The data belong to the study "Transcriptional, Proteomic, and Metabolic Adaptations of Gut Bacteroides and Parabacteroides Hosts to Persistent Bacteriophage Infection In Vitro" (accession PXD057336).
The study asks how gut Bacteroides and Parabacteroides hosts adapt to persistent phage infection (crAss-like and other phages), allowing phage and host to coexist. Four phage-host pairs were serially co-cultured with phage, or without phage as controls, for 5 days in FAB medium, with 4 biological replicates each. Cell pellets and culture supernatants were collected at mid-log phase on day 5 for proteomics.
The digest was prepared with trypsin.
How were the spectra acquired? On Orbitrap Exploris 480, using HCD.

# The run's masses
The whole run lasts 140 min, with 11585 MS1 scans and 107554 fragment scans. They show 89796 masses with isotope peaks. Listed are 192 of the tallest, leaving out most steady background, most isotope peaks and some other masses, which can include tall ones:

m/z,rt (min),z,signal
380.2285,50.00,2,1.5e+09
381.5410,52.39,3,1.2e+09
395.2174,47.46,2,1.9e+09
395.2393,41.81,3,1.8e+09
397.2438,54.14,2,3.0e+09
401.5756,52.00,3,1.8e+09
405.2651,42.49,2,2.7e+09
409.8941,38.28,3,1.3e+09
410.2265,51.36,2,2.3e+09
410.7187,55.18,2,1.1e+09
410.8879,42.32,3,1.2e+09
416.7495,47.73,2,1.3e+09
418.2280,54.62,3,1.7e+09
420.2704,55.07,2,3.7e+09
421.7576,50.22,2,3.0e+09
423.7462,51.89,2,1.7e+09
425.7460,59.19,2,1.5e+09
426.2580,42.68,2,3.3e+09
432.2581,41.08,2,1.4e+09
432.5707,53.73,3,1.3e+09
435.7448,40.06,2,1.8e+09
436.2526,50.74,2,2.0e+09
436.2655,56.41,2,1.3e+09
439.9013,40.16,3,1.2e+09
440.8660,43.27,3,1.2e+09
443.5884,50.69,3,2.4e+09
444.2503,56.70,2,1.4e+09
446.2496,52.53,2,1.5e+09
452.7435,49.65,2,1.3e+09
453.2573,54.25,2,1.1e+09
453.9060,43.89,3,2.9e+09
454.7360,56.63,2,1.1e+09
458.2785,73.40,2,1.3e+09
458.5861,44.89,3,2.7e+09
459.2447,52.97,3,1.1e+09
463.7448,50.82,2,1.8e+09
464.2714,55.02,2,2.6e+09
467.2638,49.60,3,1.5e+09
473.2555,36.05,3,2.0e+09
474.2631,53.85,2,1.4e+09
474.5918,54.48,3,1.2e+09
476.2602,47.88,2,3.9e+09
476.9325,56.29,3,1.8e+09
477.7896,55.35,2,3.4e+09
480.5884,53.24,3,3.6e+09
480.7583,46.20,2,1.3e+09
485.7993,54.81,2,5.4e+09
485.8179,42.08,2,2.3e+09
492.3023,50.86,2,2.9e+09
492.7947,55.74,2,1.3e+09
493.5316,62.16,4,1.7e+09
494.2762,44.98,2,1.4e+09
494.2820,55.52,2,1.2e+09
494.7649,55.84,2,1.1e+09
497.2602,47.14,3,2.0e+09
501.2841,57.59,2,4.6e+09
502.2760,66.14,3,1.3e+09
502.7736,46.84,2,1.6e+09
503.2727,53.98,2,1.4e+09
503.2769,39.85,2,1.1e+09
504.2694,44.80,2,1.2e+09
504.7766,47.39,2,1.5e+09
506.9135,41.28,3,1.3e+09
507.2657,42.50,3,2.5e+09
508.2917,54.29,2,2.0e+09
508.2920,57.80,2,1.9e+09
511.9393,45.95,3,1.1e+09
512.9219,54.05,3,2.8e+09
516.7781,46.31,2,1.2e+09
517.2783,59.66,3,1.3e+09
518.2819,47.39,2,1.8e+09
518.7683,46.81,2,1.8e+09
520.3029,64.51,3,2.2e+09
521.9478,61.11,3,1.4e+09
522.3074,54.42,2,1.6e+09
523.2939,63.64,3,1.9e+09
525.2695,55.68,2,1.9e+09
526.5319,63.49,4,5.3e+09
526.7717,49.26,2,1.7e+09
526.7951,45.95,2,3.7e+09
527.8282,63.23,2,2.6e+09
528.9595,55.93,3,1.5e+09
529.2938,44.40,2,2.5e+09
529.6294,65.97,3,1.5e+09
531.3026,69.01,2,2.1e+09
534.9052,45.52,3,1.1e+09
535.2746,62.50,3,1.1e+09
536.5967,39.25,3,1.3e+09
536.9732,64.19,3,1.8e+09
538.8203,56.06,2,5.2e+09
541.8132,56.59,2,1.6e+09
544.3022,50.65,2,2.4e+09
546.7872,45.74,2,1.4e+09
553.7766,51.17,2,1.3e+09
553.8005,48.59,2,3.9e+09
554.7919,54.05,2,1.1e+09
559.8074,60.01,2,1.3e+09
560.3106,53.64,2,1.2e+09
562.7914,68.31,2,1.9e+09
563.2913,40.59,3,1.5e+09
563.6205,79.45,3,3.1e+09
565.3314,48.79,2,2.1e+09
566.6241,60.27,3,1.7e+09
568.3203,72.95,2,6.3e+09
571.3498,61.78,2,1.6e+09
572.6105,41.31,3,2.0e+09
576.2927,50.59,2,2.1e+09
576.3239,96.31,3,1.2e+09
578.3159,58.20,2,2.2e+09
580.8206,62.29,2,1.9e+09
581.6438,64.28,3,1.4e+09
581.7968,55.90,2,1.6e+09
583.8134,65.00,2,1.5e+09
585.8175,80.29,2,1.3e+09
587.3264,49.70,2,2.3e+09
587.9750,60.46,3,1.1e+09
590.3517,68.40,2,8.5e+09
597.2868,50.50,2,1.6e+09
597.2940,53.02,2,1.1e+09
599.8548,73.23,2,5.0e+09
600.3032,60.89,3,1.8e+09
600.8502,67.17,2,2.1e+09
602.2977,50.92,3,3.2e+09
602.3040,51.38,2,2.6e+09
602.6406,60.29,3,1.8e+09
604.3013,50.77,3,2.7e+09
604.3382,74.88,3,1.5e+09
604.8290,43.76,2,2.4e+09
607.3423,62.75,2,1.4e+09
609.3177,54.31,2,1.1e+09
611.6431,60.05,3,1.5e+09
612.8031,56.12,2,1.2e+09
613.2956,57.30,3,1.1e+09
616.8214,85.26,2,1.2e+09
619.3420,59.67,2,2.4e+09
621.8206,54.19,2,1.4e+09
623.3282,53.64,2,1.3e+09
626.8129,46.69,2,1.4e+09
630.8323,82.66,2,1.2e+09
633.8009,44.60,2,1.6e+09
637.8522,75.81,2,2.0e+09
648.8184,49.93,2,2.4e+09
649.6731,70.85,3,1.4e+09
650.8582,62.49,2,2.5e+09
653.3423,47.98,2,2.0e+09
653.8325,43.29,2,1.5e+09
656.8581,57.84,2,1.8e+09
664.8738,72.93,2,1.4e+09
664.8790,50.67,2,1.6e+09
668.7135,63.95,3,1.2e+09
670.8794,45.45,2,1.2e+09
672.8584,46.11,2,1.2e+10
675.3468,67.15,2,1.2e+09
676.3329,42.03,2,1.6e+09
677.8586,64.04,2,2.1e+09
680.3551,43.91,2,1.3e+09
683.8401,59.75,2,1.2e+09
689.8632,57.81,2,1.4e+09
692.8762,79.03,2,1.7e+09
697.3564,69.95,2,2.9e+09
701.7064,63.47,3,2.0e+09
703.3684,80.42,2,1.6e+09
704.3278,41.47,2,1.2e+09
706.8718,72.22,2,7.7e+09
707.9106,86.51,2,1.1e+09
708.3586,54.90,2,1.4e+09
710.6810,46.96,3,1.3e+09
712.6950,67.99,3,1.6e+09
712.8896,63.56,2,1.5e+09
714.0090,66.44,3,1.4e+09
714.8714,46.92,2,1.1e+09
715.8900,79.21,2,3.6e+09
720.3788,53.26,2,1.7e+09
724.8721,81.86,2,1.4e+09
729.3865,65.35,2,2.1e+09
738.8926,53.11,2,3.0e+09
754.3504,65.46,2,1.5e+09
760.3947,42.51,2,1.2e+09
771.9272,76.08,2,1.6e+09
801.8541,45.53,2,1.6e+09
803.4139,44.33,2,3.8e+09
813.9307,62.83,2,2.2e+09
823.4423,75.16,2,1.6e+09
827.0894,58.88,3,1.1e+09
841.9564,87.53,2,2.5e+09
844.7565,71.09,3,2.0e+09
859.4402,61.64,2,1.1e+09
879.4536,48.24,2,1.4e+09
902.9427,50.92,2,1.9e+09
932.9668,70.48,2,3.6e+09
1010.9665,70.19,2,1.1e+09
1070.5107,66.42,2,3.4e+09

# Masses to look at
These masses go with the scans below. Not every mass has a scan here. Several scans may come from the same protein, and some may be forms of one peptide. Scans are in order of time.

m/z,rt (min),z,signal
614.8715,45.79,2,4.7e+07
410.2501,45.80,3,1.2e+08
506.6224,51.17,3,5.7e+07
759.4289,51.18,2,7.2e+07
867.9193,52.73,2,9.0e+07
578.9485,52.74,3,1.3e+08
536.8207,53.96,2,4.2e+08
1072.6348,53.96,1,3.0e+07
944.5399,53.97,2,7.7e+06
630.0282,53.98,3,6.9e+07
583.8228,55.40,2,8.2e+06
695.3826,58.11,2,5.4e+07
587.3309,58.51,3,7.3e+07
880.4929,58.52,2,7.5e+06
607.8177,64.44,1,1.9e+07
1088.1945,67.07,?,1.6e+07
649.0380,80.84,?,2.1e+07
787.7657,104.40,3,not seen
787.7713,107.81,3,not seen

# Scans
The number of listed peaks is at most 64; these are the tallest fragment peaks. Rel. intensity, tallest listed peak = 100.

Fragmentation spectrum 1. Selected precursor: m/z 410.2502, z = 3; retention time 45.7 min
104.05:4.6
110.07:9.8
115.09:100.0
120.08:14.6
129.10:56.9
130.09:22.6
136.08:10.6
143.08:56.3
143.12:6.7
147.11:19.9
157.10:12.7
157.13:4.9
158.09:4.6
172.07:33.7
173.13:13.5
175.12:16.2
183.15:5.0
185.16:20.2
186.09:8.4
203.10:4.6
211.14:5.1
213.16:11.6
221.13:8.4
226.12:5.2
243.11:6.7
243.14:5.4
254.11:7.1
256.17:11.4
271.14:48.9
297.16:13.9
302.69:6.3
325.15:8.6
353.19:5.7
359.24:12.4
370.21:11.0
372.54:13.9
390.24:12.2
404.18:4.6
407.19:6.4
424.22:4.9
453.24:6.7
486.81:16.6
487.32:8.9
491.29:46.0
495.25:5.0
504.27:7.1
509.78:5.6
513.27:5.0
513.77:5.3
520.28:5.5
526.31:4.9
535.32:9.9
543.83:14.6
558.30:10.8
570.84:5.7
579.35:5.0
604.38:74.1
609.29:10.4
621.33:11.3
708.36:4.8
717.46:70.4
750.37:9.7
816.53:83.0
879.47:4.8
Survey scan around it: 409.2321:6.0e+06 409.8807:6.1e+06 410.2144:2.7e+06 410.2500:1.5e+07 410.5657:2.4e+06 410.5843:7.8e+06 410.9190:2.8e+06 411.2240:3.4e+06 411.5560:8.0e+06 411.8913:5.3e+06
Identified fragments:
115.09: a2
816.53: y7
604.38: y5
717.46: y6
129.10: int. GV-28
143.08: b2
271.14: int. NGV
491.29: y4
172.07: int. NG
185.16: int. VI-28
486.81: y9^2
543.83: y10^2
157.10: int. GV
359.24: y6^2
390.24: y3
213.16: int. VI
256.17: int. GVV
370.21: int. NGVV
535.32: y10-17^2
186.09: int. AN
243.11: int. ANG
302.69: y5^2
570.84: y11-17^2
495.25: b6-17
579.35: y11^2
158.09: y1-17
Candidate: AANGVVILTSKR
Confidence: high
Close rivals: none

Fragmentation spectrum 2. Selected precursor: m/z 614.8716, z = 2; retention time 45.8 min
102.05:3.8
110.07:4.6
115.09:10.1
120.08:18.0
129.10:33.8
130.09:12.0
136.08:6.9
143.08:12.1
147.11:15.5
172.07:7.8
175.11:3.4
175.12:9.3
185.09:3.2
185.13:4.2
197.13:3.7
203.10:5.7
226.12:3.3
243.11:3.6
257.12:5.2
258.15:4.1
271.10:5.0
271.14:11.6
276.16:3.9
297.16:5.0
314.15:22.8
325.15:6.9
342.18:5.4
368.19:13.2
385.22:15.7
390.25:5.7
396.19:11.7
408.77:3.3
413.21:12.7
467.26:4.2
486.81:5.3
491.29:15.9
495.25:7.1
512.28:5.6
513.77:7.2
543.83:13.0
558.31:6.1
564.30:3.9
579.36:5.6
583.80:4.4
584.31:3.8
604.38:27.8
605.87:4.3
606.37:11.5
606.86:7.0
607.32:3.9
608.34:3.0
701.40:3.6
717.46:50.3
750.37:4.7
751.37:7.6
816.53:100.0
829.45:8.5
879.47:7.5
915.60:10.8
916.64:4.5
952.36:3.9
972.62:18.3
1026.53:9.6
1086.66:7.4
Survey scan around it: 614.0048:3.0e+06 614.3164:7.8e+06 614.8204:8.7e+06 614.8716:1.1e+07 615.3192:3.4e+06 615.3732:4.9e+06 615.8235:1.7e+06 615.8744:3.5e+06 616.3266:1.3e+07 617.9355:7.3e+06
The same neutral mass as scan 1, at another charge and at about the same time. The peaks in common include scan 1's y3, y4, y5, y6, y7, y9^2, y10^2 and y11^2.
Identified fragments:
816.53: y7
717.46: y6
604.38: y5
314.15: b4
972.62: y9
491.29: y4
385.22: a5
543.83: y10^2
413.21: b5
143.08: b2
396.19: b5-17
271.14: int. NGV
915.60: y8
115.09: a2
175.12: y1
172.07: int. NG
1086.66: y10
495.25: b6-17
390.25: y3
512.28: b6
579.36: y11^2
342.18: int. ANGV
486.81: y9^2
257.12: b3
605.87: precursor-18^2
243.11: int. ANG
408.77: y7^2
608.34: b7-17
Candidate: AANGVVILTSKR
Confidence: high
Close rivals: none

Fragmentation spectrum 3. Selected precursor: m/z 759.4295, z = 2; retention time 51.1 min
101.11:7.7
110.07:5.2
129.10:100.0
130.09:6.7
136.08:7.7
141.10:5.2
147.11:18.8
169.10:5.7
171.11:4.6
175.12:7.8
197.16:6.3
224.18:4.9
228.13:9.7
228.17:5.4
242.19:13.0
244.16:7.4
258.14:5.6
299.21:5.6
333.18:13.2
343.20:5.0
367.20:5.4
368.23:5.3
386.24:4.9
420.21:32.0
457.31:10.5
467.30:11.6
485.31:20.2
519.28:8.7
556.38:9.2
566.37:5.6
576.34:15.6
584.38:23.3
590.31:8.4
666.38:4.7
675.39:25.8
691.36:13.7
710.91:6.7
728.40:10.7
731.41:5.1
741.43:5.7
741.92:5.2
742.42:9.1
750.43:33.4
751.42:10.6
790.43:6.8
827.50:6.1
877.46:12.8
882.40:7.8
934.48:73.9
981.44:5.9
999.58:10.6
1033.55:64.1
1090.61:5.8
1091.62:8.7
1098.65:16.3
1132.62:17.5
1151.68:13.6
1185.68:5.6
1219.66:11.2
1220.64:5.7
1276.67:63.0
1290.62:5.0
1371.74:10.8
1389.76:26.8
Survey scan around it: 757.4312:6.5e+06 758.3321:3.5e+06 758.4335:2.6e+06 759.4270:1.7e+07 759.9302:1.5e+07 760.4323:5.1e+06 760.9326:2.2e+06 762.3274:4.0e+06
Identified fragments:
129.10: y1-18
934.48: y10
1033.55: y11
1276.67: y14
750.43: precursor-18^2
420.21: y4
1389.76: y15
584.38: b6
485.31: b5
147.11: y1
1132.62: y12
1098.65: b12
691.36: y7
333.18: y3
242.19: b2
877.46: y9
467.30: b5-18
1219.66: y13
1371.74: b15
999.58: b11
457.31: a5
556.38: a6
519.28: y5
590.31: y6
101.11: a1
790.43: y8
130.09: y1-17
827.50: b9
299.21: b3
1185.68: b13
258.14: y2-18
566.37: b6-18
368.23: b4-18
343.20: int. GSVV
386.24: b4
224.18: b2-18
171.11: int. LG
Candidate: KLGSVVGSVTAVSGEK
Confidence: high
Close rivals: none

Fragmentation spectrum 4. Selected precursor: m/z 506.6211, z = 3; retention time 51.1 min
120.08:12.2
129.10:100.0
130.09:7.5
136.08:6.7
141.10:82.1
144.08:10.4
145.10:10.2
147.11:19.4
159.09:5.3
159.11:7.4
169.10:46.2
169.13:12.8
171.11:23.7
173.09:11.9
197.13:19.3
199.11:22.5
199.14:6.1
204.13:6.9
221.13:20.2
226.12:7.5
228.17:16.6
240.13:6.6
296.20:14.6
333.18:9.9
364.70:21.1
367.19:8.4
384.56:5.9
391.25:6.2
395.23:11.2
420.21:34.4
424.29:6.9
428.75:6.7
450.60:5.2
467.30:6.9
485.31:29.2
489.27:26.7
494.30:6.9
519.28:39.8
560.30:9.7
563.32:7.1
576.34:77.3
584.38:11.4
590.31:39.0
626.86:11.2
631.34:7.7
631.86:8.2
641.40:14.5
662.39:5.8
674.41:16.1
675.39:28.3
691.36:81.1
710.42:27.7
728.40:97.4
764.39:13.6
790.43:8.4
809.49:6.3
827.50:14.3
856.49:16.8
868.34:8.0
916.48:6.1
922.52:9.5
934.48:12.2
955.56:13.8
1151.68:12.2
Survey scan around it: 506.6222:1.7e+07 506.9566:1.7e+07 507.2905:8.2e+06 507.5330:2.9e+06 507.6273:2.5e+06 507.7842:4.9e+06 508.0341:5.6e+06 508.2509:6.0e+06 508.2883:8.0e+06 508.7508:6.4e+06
Same neutral mass as scan 3, at another charge and at about the same time. Recurring here: that scan's y1, y3, y4, y5, y6, y7, y8 and y10.
Identified fragments:
129.10: y1-18
141.10: b3-18^2
691.36: y7
519.28: y5
590.31: y6
420.21: y4
485.31: b5
710.42: b8-18
147.11: y1
641.40: b7
827.50: b9
934.48: y10
584.38: b6
333.18: y3
790.43: y8
130.09: y1-17
467.30: b5-18
809.49: b9-18
916.48: y10-18
Candidate: KLGSVVGSVTAVSGEK
Confidence: high
Close rivals: none

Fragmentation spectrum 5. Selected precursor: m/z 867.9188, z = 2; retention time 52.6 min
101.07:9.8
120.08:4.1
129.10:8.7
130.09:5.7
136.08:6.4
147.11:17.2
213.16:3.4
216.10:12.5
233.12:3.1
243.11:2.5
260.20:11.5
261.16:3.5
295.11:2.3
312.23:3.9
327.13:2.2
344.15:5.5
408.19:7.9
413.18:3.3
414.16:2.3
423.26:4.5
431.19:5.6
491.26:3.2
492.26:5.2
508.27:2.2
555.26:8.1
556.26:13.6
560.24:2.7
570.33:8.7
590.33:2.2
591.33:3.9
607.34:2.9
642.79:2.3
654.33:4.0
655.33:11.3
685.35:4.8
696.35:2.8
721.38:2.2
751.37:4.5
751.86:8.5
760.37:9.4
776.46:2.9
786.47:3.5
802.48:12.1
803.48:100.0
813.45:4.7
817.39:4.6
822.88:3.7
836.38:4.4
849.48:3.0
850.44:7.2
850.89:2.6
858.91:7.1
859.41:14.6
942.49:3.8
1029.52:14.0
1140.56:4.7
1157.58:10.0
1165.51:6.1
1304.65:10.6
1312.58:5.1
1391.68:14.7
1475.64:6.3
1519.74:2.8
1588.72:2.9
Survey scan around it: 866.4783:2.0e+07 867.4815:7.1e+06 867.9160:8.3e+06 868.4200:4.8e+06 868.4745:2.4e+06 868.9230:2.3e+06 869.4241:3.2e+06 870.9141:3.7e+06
Identified fragments:
147.11: y1
1391.68: y11
859.41: precursor-17^2
1029.52: y8
216.10: b2
260.20: y2
1304.65: y10
1157.58: y9
101.07: imm Q
760.37: y12^2
129.10: y1-18
570.33: y4
751.86: y12-17^2
858.91: precursor-18^2
136.08: imm Y
1475.64: b12
1165.51: b10
130.09: y1-17
431.19: b4
1312.58: b11
685.35: y5
1140.56: y9-17
813.45: y6
817.39: y13^2
423.26: y3
751.37: y12-18^2
120.08: imm F
942.49: y7
413.18: b4-18
1588.72: b13
696.35: y11^2
1519.74: y12
560.24: b5-18
243.11: int. NQ
414.16: b4-17
327.13: b3-17
Candidate: TNQSFQSEKDFYIK
Confidence: high
Close rivals: none

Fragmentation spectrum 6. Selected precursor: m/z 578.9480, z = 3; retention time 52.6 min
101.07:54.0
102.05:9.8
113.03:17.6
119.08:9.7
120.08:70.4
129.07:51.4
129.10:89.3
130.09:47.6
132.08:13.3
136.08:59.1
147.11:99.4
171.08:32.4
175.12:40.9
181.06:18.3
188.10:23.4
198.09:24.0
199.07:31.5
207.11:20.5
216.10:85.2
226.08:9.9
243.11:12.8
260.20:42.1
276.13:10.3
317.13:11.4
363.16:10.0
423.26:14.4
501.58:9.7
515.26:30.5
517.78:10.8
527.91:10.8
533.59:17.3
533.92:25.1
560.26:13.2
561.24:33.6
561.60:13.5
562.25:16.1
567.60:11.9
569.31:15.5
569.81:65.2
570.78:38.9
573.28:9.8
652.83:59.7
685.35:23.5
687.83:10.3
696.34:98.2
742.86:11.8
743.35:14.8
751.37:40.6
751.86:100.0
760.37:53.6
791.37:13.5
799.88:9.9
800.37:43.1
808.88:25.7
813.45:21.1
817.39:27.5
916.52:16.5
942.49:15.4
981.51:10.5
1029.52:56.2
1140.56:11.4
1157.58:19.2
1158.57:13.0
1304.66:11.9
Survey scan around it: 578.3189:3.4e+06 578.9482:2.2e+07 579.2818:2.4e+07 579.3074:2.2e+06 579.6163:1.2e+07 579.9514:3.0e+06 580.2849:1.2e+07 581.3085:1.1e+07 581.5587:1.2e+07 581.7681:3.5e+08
The same neutral mass as scan 5, in a different charge state and at about the same time. The peaks in common include that scan's y6, y7, y8, y9, y10, y11^2, y12^2 and y13^2.
Identified fragments:
751.86: y12-17^2
147.11: y1
696.34: y11^2
129.10: y1-18
216.10: b2
120.08: imm F
652.83: y10^2
136.08: imm Y
1029.52: y8
101.07: imm Q
760.37: y12^2
130.09: y1-17
260.20: y2
751.37: y12-18^2
570.78: y9-17^2
199.07: b2-17
515.26: y8^2
817.39: y13^2
808.88: y13-17^2
198.09: b2-18
685.35: y5
188.10: a2
813.45: y6
1157.58: y9
942.49: y7
423.26: y3
243.11: int. NQ
1304.66: y10
1140.56: y9-17
687.83: y11-17^2
276.13: int. FQ
363.16: int. QSF
102.05: imm E
573.28: precursor-17^3
Candidate: TNQSFQSEKDFYIK
Confidence: high
Close rivals: none

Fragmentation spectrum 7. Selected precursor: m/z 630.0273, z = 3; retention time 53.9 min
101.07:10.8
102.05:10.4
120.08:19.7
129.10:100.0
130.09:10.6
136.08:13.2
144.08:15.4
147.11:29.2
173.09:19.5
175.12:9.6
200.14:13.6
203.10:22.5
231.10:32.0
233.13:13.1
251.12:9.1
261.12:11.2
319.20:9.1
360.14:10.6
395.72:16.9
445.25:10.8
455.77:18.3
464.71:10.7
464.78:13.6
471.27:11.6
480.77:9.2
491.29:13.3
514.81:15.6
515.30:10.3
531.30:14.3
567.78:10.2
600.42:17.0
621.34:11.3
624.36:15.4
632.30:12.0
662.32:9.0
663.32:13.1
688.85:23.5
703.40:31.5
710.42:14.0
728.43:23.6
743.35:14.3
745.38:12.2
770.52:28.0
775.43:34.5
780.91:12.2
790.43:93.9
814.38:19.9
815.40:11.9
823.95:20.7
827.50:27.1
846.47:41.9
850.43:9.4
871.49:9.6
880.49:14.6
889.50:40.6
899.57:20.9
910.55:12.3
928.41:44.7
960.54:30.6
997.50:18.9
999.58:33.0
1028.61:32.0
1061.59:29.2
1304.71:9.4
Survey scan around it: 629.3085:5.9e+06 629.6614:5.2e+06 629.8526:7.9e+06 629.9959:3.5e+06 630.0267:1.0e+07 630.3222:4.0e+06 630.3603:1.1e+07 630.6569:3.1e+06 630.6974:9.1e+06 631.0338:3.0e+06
Compared with scan 3, the neutral mass is about 370.22 Da heavier. Shared peaks include that scan's b9, b11 and y1. Shifted by that mass: that scan's y3 to 703.40 (y6 here), y4 to 790.43 (y7 here), y5 to 889.50 (y8 here), y6 to 960.54 (y9 here), y7 to 1061.59 (y10 here).
Identified fragments:
129.10: y1-18
790.43: y7
889.50: y8
999.58: b11
703.40: y6
960.54: y9
147.11: y1
1061.59: y10
827.50: b9
728.43: b8
823.95: y17^2
173.09: int. TA
455.77: b10-18^2
395.72: y7^2
624.36: y12^2
880.49: y18^2
531.30: y10^2
710.42: b8-18
464.78: b10^2
491.29: b11-18^2
910.55: b10-18
445.25: y8^2
130.09: y1-17
102.05: imm E
871.49: b18^2
1304.71: y13
480.77: y9^2
Candidate: KLGSVVGSVTAVSGEKLEK
Confidence: high
Close rivals: none
Looks chimeric with: TEEEGLALLRK, charge 2, m/z 629.85; its peaks: b2 231.10, b3 360.14, y5 600.42, y7 770.52, y8 899.57, y9 1028.61

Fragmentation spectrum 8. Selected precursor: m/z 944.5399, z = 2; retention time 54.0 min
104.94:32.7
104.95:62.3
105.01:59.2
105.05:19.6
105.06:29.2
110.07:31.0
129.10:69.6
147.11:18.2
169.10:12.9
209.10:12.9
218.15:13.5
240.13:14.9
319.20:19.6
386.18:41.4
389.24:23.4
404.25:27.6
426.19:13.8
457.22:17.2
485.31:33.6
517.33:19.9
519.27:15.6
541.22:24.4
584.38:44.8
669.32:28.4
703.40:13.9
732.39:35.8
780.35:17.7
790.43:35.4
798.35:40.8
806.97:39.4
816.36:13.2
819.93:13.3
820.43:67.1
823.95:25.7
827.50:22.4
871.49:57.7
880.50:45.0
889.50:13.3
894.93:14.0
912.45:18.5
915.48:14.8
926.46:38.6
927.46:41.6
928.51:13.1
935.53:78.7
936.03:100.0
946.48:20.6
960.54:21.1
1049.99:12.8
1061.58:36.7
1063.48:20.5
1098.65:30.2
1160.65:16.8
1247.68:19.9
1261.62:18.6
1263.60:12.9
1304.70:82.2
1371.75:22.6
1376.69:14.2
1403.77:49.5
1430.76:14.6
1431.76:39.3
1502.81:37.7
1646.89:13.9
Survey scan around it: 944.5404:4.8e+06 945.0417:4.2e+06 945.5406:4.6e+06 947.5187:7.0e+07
Same neutral mass as scan 7, at another charge and at about the same time. The peaks in common include scan 7's y6, y7, y8, y9, y10, y13, y17^2 and y18^2.
Identified fragments:
936.03: precursor-17^2
1304.70: y13
935.53: precursor-18^2
129.10: y1-18
871.49: b18^2
1403.77: y14
880.50: y18^2
584.38: b6
806.97: b17^2
1061.58: y10
790.43: y7
485.31: b5
1098.65: b12
823.95: y17^2
389.24: y3
1371.75: b15
827.50: b9
960.54: y9
517.33: y4
1247.68: y12
147.11: y1
1160.65: y11
703.40: y6
1646.89: y17
889.50: y8
Candidate: KLGSVVGSVTAVSGEKLEK
Confidence: high
Close rivals: none

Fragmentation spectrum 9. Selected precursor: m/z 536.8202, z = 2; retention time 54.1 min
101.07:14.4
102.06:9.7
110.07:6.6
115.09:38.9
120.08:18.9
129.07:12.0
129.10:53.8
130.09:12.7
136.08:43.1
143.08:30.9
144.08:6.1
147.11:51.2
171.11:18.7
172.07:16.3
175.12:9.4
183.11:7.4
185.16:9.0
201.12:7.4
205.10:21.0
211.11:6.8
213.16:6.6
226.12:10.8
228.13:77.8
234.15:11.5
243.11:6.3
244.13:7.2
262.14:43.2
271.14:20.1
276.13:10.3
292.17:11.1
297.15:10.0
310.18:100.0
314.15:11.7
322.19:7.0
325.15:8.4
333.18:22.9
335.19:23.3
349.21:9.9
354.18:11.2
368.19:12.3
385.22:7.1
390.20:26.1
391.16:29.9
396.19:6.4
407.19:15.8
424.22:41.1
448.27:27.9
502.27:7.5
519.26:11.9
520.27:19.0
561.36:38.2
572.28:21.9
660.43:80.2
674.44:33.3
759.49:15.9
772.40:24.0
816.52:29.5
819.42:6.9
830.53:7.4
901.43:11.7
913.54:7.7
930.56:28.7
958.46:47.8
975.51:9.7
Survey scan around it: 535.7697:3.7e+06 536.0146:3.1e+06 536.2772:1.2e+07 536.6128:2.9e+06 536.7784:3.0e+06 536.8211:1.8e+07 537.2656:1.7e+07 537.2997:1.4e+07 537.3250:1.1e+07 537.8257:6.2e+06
Against scan 2, this peptide measures about 156.10 Da lighter. The peaks in common include that scan's b2 and b4. Moved by the same mass: that scan's y3 to 234.15 (y2 here), y4 to 335.19 (y3 here), y5 to 448.27 (y4 here), y6 to 561.36 (y5 here), y7 to 660.43 (y6 here).
Identified fragments:
660.43: y6
129.10: y1-18
147.11: y1
115.09: a2
561.36: y5
143.08: b2
816.52: y8
930.56: y9
448.27: y4
335.19: y3
271.14: int. NGV
759.49: y7
130.09: y1-17
314.15: b4
234.15: y2
913.54: y9-17
396.19: b5-17
243.11: int. ANG
Candidate: AANGVVILTSK
Confidence: high
Close rivals: none

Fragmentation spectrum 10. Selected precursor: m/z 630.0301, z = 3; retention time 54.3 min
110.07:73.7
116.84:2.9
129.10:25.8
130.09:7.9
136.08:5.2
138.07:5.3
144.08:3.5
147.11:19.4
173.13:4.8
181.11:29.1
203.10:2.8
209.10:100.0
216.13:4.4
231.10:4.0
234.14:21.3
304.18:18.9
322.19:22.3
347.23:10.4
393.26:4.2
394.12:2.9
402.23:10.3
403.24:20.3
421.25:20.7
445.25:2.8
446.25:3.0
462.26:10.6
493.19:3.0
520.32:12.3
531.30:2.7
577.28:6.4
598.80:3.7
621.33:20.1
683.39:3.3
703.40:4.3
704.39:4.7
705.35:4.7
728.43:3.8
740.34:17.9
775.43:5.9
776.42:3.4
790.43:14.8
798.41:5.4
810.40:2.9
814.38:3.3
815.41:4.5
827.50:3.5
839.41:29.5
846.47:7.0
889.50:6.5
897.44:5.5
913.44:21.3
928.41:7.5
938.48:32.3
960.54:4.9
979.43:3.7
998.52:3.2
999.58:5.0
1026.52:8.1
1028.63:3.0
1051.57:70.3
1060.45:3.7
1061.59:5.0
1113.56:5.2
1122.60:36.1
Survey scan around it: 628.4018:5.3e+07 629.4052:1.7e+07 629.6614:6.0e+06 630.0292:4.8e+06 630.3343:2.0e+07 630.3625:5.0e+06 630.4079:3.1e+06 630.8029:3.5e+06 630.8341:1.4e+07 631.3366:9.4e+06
Same neutral mass as scan 8, at another charge and at about the same time. Recurring here: scan 8's b9, y1, y6, y7, y8, y9 and y10.
Identified fragments:
129.10: y1-18
147.11: y1
790.43: y7
130.09: y1-17
889.50: y8
999.58: b11
1061.59: y10
960.54: y9
703.40: y6
728.43: b8
827.50: b9
445.25: y8^2
531.30: y10^2
Candidate: KLGSVVGSVTAVSGEKLEK
Confidence: fairly high
Close rivals: none
Looks chimeric with: HALVVYDDLSK, charge 2, m/z 630.33; its peaks: b2 209.10, y2 234.14, b3 322.19, y3 347.23, b4 421.25, y4 462.26, b5 520.32, y5 577.28, b6 683.39, y6 740.34, b7 798.41, y7 839.41, b8 913.44, y8 938.48, b9 1026.52, y9 1051.57, b10 1113.56, y10 1122.60

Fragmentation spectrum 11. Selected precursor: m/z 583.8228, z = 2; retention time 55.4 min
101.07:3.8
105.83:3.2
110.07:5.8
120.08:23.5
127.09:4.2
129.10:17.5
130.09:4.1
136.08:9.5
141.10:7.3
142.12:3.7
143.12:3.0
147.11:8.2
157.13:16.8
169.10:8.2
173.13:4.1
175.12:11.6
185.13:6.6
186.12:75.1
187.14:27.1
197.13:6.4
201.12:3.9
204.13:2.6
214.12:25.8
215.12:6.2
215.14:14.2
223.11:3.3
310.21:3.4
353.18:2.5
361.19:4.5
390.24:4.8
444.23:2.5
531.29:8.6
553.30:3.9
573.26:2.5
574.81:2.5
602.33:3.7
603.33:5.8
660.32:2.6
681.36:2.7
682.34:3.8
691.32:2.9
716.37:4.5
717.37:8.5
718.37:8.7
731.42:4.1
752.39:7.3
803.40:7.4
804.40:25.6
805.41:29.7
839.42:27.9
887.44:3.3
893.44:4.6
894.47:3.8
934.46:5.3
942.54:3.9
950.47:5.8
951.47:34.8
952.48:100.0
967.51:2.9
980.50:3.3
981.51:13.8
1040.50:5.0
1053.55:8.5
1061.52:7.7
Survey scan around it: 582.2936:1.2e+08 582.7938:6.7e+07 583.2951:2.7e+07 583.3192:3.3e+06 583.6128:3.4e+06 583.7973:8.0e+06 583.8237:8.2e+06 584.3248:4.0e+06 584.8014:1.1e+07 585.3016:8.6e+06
Identified fragments:
839.42: y8
187.14: a2
129.10: y1-18
215.14: b2
136.08: imm Y
1053.55: y10
147.11: y1
752.39: y7
197.13: b2-18
390.24: y4
130.09: y1-17
553.30: y5
101.07: imm Q
310.21: b3-18
681.36: y6
Candidate: ITISAQYGVSK
Confidence: high
Close rivals: none
Looks chimeric with: NVFSNAGALDR, charge 2, m/z 582.29; its peaks: y1 175.12, b2 214.12, b3 361.19, y5 531.29, y6 602.33, y7 716.37, y8 803.40, y9 950.47

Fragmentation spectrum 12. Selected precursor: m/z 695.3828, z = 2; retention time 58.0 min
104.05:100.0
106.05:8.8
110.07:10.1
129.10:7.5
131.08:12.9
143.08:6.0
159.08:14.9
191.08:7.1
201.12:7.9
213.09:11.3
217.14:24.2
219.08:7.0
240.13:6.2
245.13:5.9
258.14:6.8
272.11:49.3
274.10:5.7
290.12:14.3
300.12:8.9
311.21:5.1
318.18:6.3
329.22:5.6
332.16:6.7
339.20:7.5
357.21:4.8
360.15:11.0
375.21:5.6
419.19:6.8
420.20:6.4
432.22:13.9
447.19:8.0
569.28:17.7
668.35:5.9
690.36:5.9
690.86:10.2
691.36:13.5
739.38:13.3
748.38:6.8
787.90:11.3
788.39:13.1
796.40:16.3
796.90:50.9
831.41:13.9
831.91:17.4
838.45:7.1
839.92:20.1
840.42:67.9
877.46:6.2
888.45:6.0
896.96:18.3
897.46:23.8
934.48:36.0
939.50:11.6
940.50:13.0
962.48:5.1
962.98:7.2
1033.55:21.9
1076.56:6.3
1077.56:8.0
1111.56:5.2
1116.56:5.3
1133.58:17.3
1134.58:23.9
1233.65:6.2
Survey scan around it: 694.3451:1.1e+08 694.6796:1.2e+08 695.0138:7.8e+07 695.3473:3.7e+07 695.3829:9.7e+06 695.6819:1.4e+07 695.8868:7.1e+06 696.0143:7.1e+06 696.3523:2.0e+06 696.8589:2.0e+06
Compared with scan 4, the neutral mass is about 128.09 Da lighter. Recurring here: that scan's y4, y7 and y10. Moved by the same mass: that scan's b5 to 357.21 (b4 here).
Identified fragments:
934.48: y10
1033.55: y11
691.36: y7
129.10: y1-18
339.20: b4-18
258.14: b3
420.20: y4
240.13: b3-18
877.46: y9
329.22: a4
357.21: b4
Candidate: LGSVVGSVTAVSGEK
Confidence: fairly high
Close rivals: none
Looks chimeric with: ASMISPDFVGHTVAVHNGNK, charge 3, m/z 694.34; its peaks: b2 159.08, b3 290.12, y3 318.18, y4 432.22, y5 569.28, y6 668.35, y7 739.38, y8 838.45, y9 939.50, y10 1076.56, y11 1133.58

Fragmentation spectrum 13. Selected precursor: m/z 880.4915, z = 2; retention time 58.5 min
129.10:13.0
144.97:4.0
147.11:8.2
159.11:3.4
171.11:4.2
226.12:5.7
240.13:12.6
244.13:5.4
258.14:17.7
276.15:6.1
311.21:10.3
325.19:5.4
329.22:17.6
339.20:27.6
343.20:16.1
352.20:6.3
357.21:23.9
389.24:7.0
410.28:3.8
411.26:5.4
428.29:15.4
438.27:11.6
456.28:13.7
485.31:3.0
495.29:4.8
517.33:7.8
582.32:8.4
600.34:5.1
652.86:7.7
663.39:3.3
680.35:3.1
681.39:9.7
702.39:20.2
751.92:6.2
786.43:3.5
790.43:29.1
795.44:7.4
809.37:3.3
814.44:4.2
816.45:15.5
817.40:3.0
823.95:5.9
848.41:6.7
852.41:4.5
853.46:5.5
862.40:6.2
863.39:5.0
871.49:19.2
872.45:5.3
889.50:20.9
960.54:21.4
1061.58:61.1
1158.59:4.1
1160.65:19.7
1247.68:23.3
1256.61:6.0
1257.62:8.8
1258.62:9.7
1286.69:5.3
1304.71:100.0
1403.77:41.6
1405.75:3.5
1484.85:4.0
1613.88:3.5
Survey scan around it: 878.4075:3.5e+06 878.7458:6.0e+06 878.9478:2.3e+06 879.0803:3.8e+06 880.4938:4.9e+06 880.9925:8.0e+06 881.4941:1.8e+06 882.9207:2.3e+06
Compared with scan 7, the neutral mass is about 128.09 Da lighter. The peaks in common include that scan's y1, y7, y8, y9, y10, y13 and y17^2. Moved by the same mass: scan 7's b8 to 600.34 (b7 here), b11 to 871.49 (b10 here).
Identified fragments:
1304.71: y13
1061.58: y10
1403.77: y14
790.43: y7
339.20: b4-18
357.21: b4
1247.68: y12
960.54: y9
889.50: y8
702.39: y14^2
1160.65: y11
871.49: b10
258.14: b3
329.22: a4
343.20: int. GSVV
428.29: a5
456.28: b5
129.10: y1-18
240.13: b3-18
438.27: b5-18
681.39: b8-18
582.32: b7-18
147.11: y1
517.33: y4
652.86: y13^2
795.44: y16^2
389.24: y3
751.92: y15^2
276.15: y2
823.95: y17^2
226.12: int. GSV-18
244.13: int. GSV
1286.69: y13-18
600.34: b7
495.29: b6-18
171.11: b2
1613.88: b17
786.43: y16-18^2
Candidate: LGSVVGSVTAVSGEKLEK
Confidence: high
Close rivals: none

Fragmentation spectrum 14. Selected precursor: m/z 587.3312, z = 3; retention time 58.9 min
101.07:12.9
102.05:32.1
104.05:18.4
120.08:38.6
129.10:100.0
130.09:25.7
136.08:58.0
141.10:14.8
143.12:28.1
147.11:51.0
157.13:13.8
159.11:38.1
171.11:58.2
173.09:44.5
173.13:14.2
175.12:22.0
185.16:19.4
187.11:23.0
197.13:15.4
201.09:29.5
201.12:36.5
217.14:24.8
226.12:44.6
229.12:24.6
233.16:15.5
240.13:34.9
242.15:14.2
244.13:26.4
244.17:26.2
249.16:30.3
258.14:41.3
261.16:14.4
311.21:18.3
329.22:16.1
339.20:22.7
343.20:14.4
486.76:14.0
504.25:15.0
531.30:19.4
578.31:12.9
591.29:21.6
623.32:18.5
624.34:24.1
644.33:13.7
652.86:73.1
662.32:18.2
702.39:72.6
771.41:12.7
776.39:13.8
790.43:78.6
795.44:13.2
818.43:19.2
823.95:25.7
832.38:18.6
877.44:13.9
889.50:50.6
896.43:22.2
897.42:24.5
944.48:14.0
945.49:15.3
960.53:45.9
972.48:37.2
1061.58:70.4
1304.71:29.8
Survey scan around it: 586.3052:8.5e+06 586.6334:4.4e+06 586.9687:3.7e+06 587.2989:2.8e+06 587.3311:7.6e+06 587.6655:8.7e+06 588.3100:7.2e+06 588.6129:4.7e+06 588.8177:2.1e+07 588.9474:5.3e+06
Same neutral mass as scan 13, at another charge and at about the same time. The peaks in common include that scan's y8, y9, y10, y13, y13^2, y14^2, y16^2 and y17^2.
Identified fragments:
129.10: y1-18
790.43: y7
652.86: y13^2
702.39: y14^2
1061.58: y10
171.11: b2
147.11: y1
889.50: y8
960.53: y9
226.12: int. GSV-18
173.09: int. TA
258.14: b3
159.11: int. SV-28
201.12: int. VT
240.13: b3-18
102.05: imm E
1304.71: y13
143.12: a2
244.13: int. GSV
823.95: y17^2
130.09: y1-17
624.34: y12^2
187.11: int. SV
339.20: b4-18
531.30: y10^2
343.20: y6-18^2
173.13: int. VT-28
795.44: y16^2
Candidate: LGSVVGSVTAVSGEKLEK
Confidence: high
Close rivals: none

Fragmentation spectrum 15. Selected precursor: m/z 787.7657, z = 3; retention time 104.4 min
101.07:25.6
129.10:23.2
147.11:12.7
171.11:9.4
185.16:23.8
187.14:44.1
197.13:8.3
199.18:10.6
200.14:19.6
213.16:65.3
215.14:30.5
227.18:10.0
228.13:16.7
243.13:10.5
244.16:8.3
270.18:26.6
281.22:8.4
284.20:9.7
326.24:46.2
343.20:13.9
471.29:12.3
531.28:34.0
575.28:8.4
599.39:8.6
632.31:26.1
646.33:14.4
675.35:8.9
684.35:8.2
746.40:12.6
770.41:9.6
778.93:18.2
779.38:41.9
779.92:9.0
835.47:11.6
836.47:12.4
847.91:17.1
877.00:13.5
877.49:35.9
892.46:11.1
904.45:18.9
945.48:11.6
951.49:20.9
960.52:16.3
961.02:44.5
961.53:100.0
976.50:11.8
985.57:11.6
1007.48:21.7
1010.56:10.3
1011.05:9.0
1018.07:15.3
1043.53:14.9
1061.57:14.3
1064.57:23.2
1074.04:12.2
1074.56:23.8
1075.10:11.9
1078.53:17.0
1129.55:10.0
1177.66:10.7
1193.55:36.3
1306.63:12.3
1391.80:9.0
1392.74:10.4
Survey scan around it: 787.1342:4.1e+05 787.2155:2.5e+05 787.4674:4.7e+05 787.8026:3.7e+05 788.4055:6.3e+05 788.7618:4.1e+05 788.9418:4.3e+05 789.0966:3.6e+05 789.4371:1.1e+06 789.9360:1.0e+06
Identified fragments:
187.14: a2
215.14: b2
101.07: imm Q
129.10: y1-18
778.93: y14^2
960.52: y17^2
343.20: b3
147.11: y1
471.29: y4
835.47: y15^2
770.41: y14-17^2
599.39: y5
197.13: b2-18
Candidate: TLQVSYIGMQTQEVAIKPNLK
Confidence: fairly high
Close rivals: none
Looks chimeric with: VGLLDADIFGPSM[Oxidation]PK, charge 2, m/z 788.40; its peaks: y2 244.16, b3 270.18, y5 575.28, y6 632.31, b7 684.35, y8 892.46, y9 1007.48, y10 1078.53, y11 1193.55, y12 1306.63

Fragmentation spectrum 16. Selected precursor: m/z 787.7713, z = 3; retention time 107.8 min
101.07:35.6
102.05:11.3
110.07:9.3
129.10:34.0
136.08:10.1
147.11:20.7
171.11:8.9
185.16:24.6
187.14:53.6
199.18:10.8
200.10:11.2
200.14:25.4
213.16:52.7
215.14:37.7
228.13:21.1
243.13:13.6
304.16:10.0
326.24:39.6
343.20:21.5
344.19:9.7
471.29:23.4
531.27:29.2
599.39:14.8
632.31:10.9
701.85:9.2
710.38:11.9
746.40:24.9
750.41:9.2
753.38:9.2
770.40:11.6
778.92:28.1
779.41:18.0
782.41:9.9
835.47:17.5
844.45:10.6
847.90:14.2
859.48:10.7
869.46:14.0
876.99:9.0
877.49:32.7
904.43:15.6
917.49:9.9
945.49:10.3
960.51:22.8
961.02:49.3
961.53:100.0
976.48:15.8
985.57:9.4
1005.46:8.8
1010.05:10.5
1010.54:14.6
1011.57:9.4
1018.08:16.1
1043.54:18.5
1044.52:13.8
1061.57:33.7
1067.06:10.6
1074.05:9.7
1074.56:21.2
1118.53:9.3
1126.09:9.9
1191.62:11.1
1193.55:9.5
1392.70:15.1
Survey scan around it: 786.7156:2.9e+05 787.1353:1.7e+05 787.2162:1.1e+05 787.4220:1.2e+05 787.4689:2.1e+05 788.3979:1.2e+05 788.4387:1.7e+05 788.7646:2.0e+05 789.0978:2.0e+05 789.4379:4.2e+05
The same precursor as scan 15, but 3 min later. Recurring here: that scan's b2, b3, y1, y4, y5, y14^2, y15^2 and y17^2.
Identified fragments:
187.14: a2
961.02: y17^2 iso1
215.14: b2
101.07: imm Q
129.10: y1-18
778.92: y14^2
471.29: y4
960.51: y17^2
343.20: b3
147.11: y1
835.47: y15^2
976.48: b9-17
599.39: y5
1010.54: y18^2 iso1
102.05: imm E
844.45: b8-18
1010.05: y18^2
136.08: imm Y
750.41: y13^2
Candidate: TLQVSYIGMQTQEVAIKPNLK
Confidence: fairly high
Close rivals: none

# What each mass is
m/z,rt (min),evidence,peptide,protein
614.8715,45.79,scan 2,AANGVVILTSKR,TonB-dependent Receptor Plug Domain protein (A0A6N2R4F3)
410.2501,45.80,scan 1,AANGVVILTSKR,TonB-dependent Receptor Plug Domain protein (A0A6N2R4F3)
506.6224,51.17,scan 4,KLGSVVGSVTAVSGEK,TonB-dependent Receptor Plug Domain protein (A0A6N2R4F3)
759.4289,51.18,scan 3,KLGSVVGSVTAVSGEK,TonB-dependent Receptor Plug Domain protein (A0A6N2R4F3)
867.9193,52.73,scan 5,TNQSFQSEKDFYIK,TonB-dependent Receptor Plug Domain protein (A0A6N2R4F3)
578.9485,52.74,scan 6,TNQSFQSEKDFYIK,TonB-dependent Receptor Plug Domain protein (A0A6N2R4F3)
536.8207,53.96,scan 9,AANGVVILTSK,TonB-dependent Receptor Plug Domain protein (A0A6N2R4F3)
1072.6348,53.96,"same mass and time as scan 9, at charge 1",AANGVVILTSK,TonB-dependent Receptor Plug Domain protein (A0A6N2R4F3)
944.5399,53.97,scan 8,KLGSVVGSVTAVSGEKLEK,TonB-dependent Receptor Plug Domain protein (A0A6N2R4F3)
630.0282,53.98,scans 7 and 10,KLGSVVGSVTAVSGEKLEK,TonB-dependent Receptor Plug Domain protein (A0A6N2R4F3)
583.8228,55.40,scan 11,ITISAQYGVSK,TonB-dependent Receptor Plug Domain protein (A0A6N2R4F3)
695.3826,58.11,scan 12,LGSVVGSVTAVSGEK,TonB-dependent Receptor Plug Domain protein (A0A6N2R4F3)
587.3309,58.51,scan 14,LGSVVGSVTAVSGEKLEK,TonB-dependent Receptor Plug Domain protein (A0A6N2R4F3)
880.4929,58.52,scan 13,LGSVVGSVTAVSGEKLEK,TonB-dependent Receptor Plug Domain protein (A0A6N2R4F3)
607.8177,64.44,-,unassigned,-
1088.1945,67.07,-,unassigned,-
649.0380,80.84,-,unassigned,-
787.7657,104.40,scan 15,TLQVSYIGMQTQEVAIKPNLK,TonB-dependent Receptor Plug Domain protein (A0A6N2R4F3)
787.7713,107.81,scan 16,TLQVSYIGMQTQEVAIKPNLK,TonB-dependent Receptor Plug Domain protein (A0A6N2R4F3)

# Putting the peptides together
- Scans 1, 2, 3, 4, 5, 6, 7, 8, 9, 10, 11, 12, 13, 14, 15 and 16: 9 peptides of TonB-dependent Receptor Plug Domain protein (BILFYP9_00454, A0A6N2R4F3, Bacteroides intestinalis). These scans cover residues 67-87, 110-128, 215-226, 235-245 and 272-285 of its 986 residues.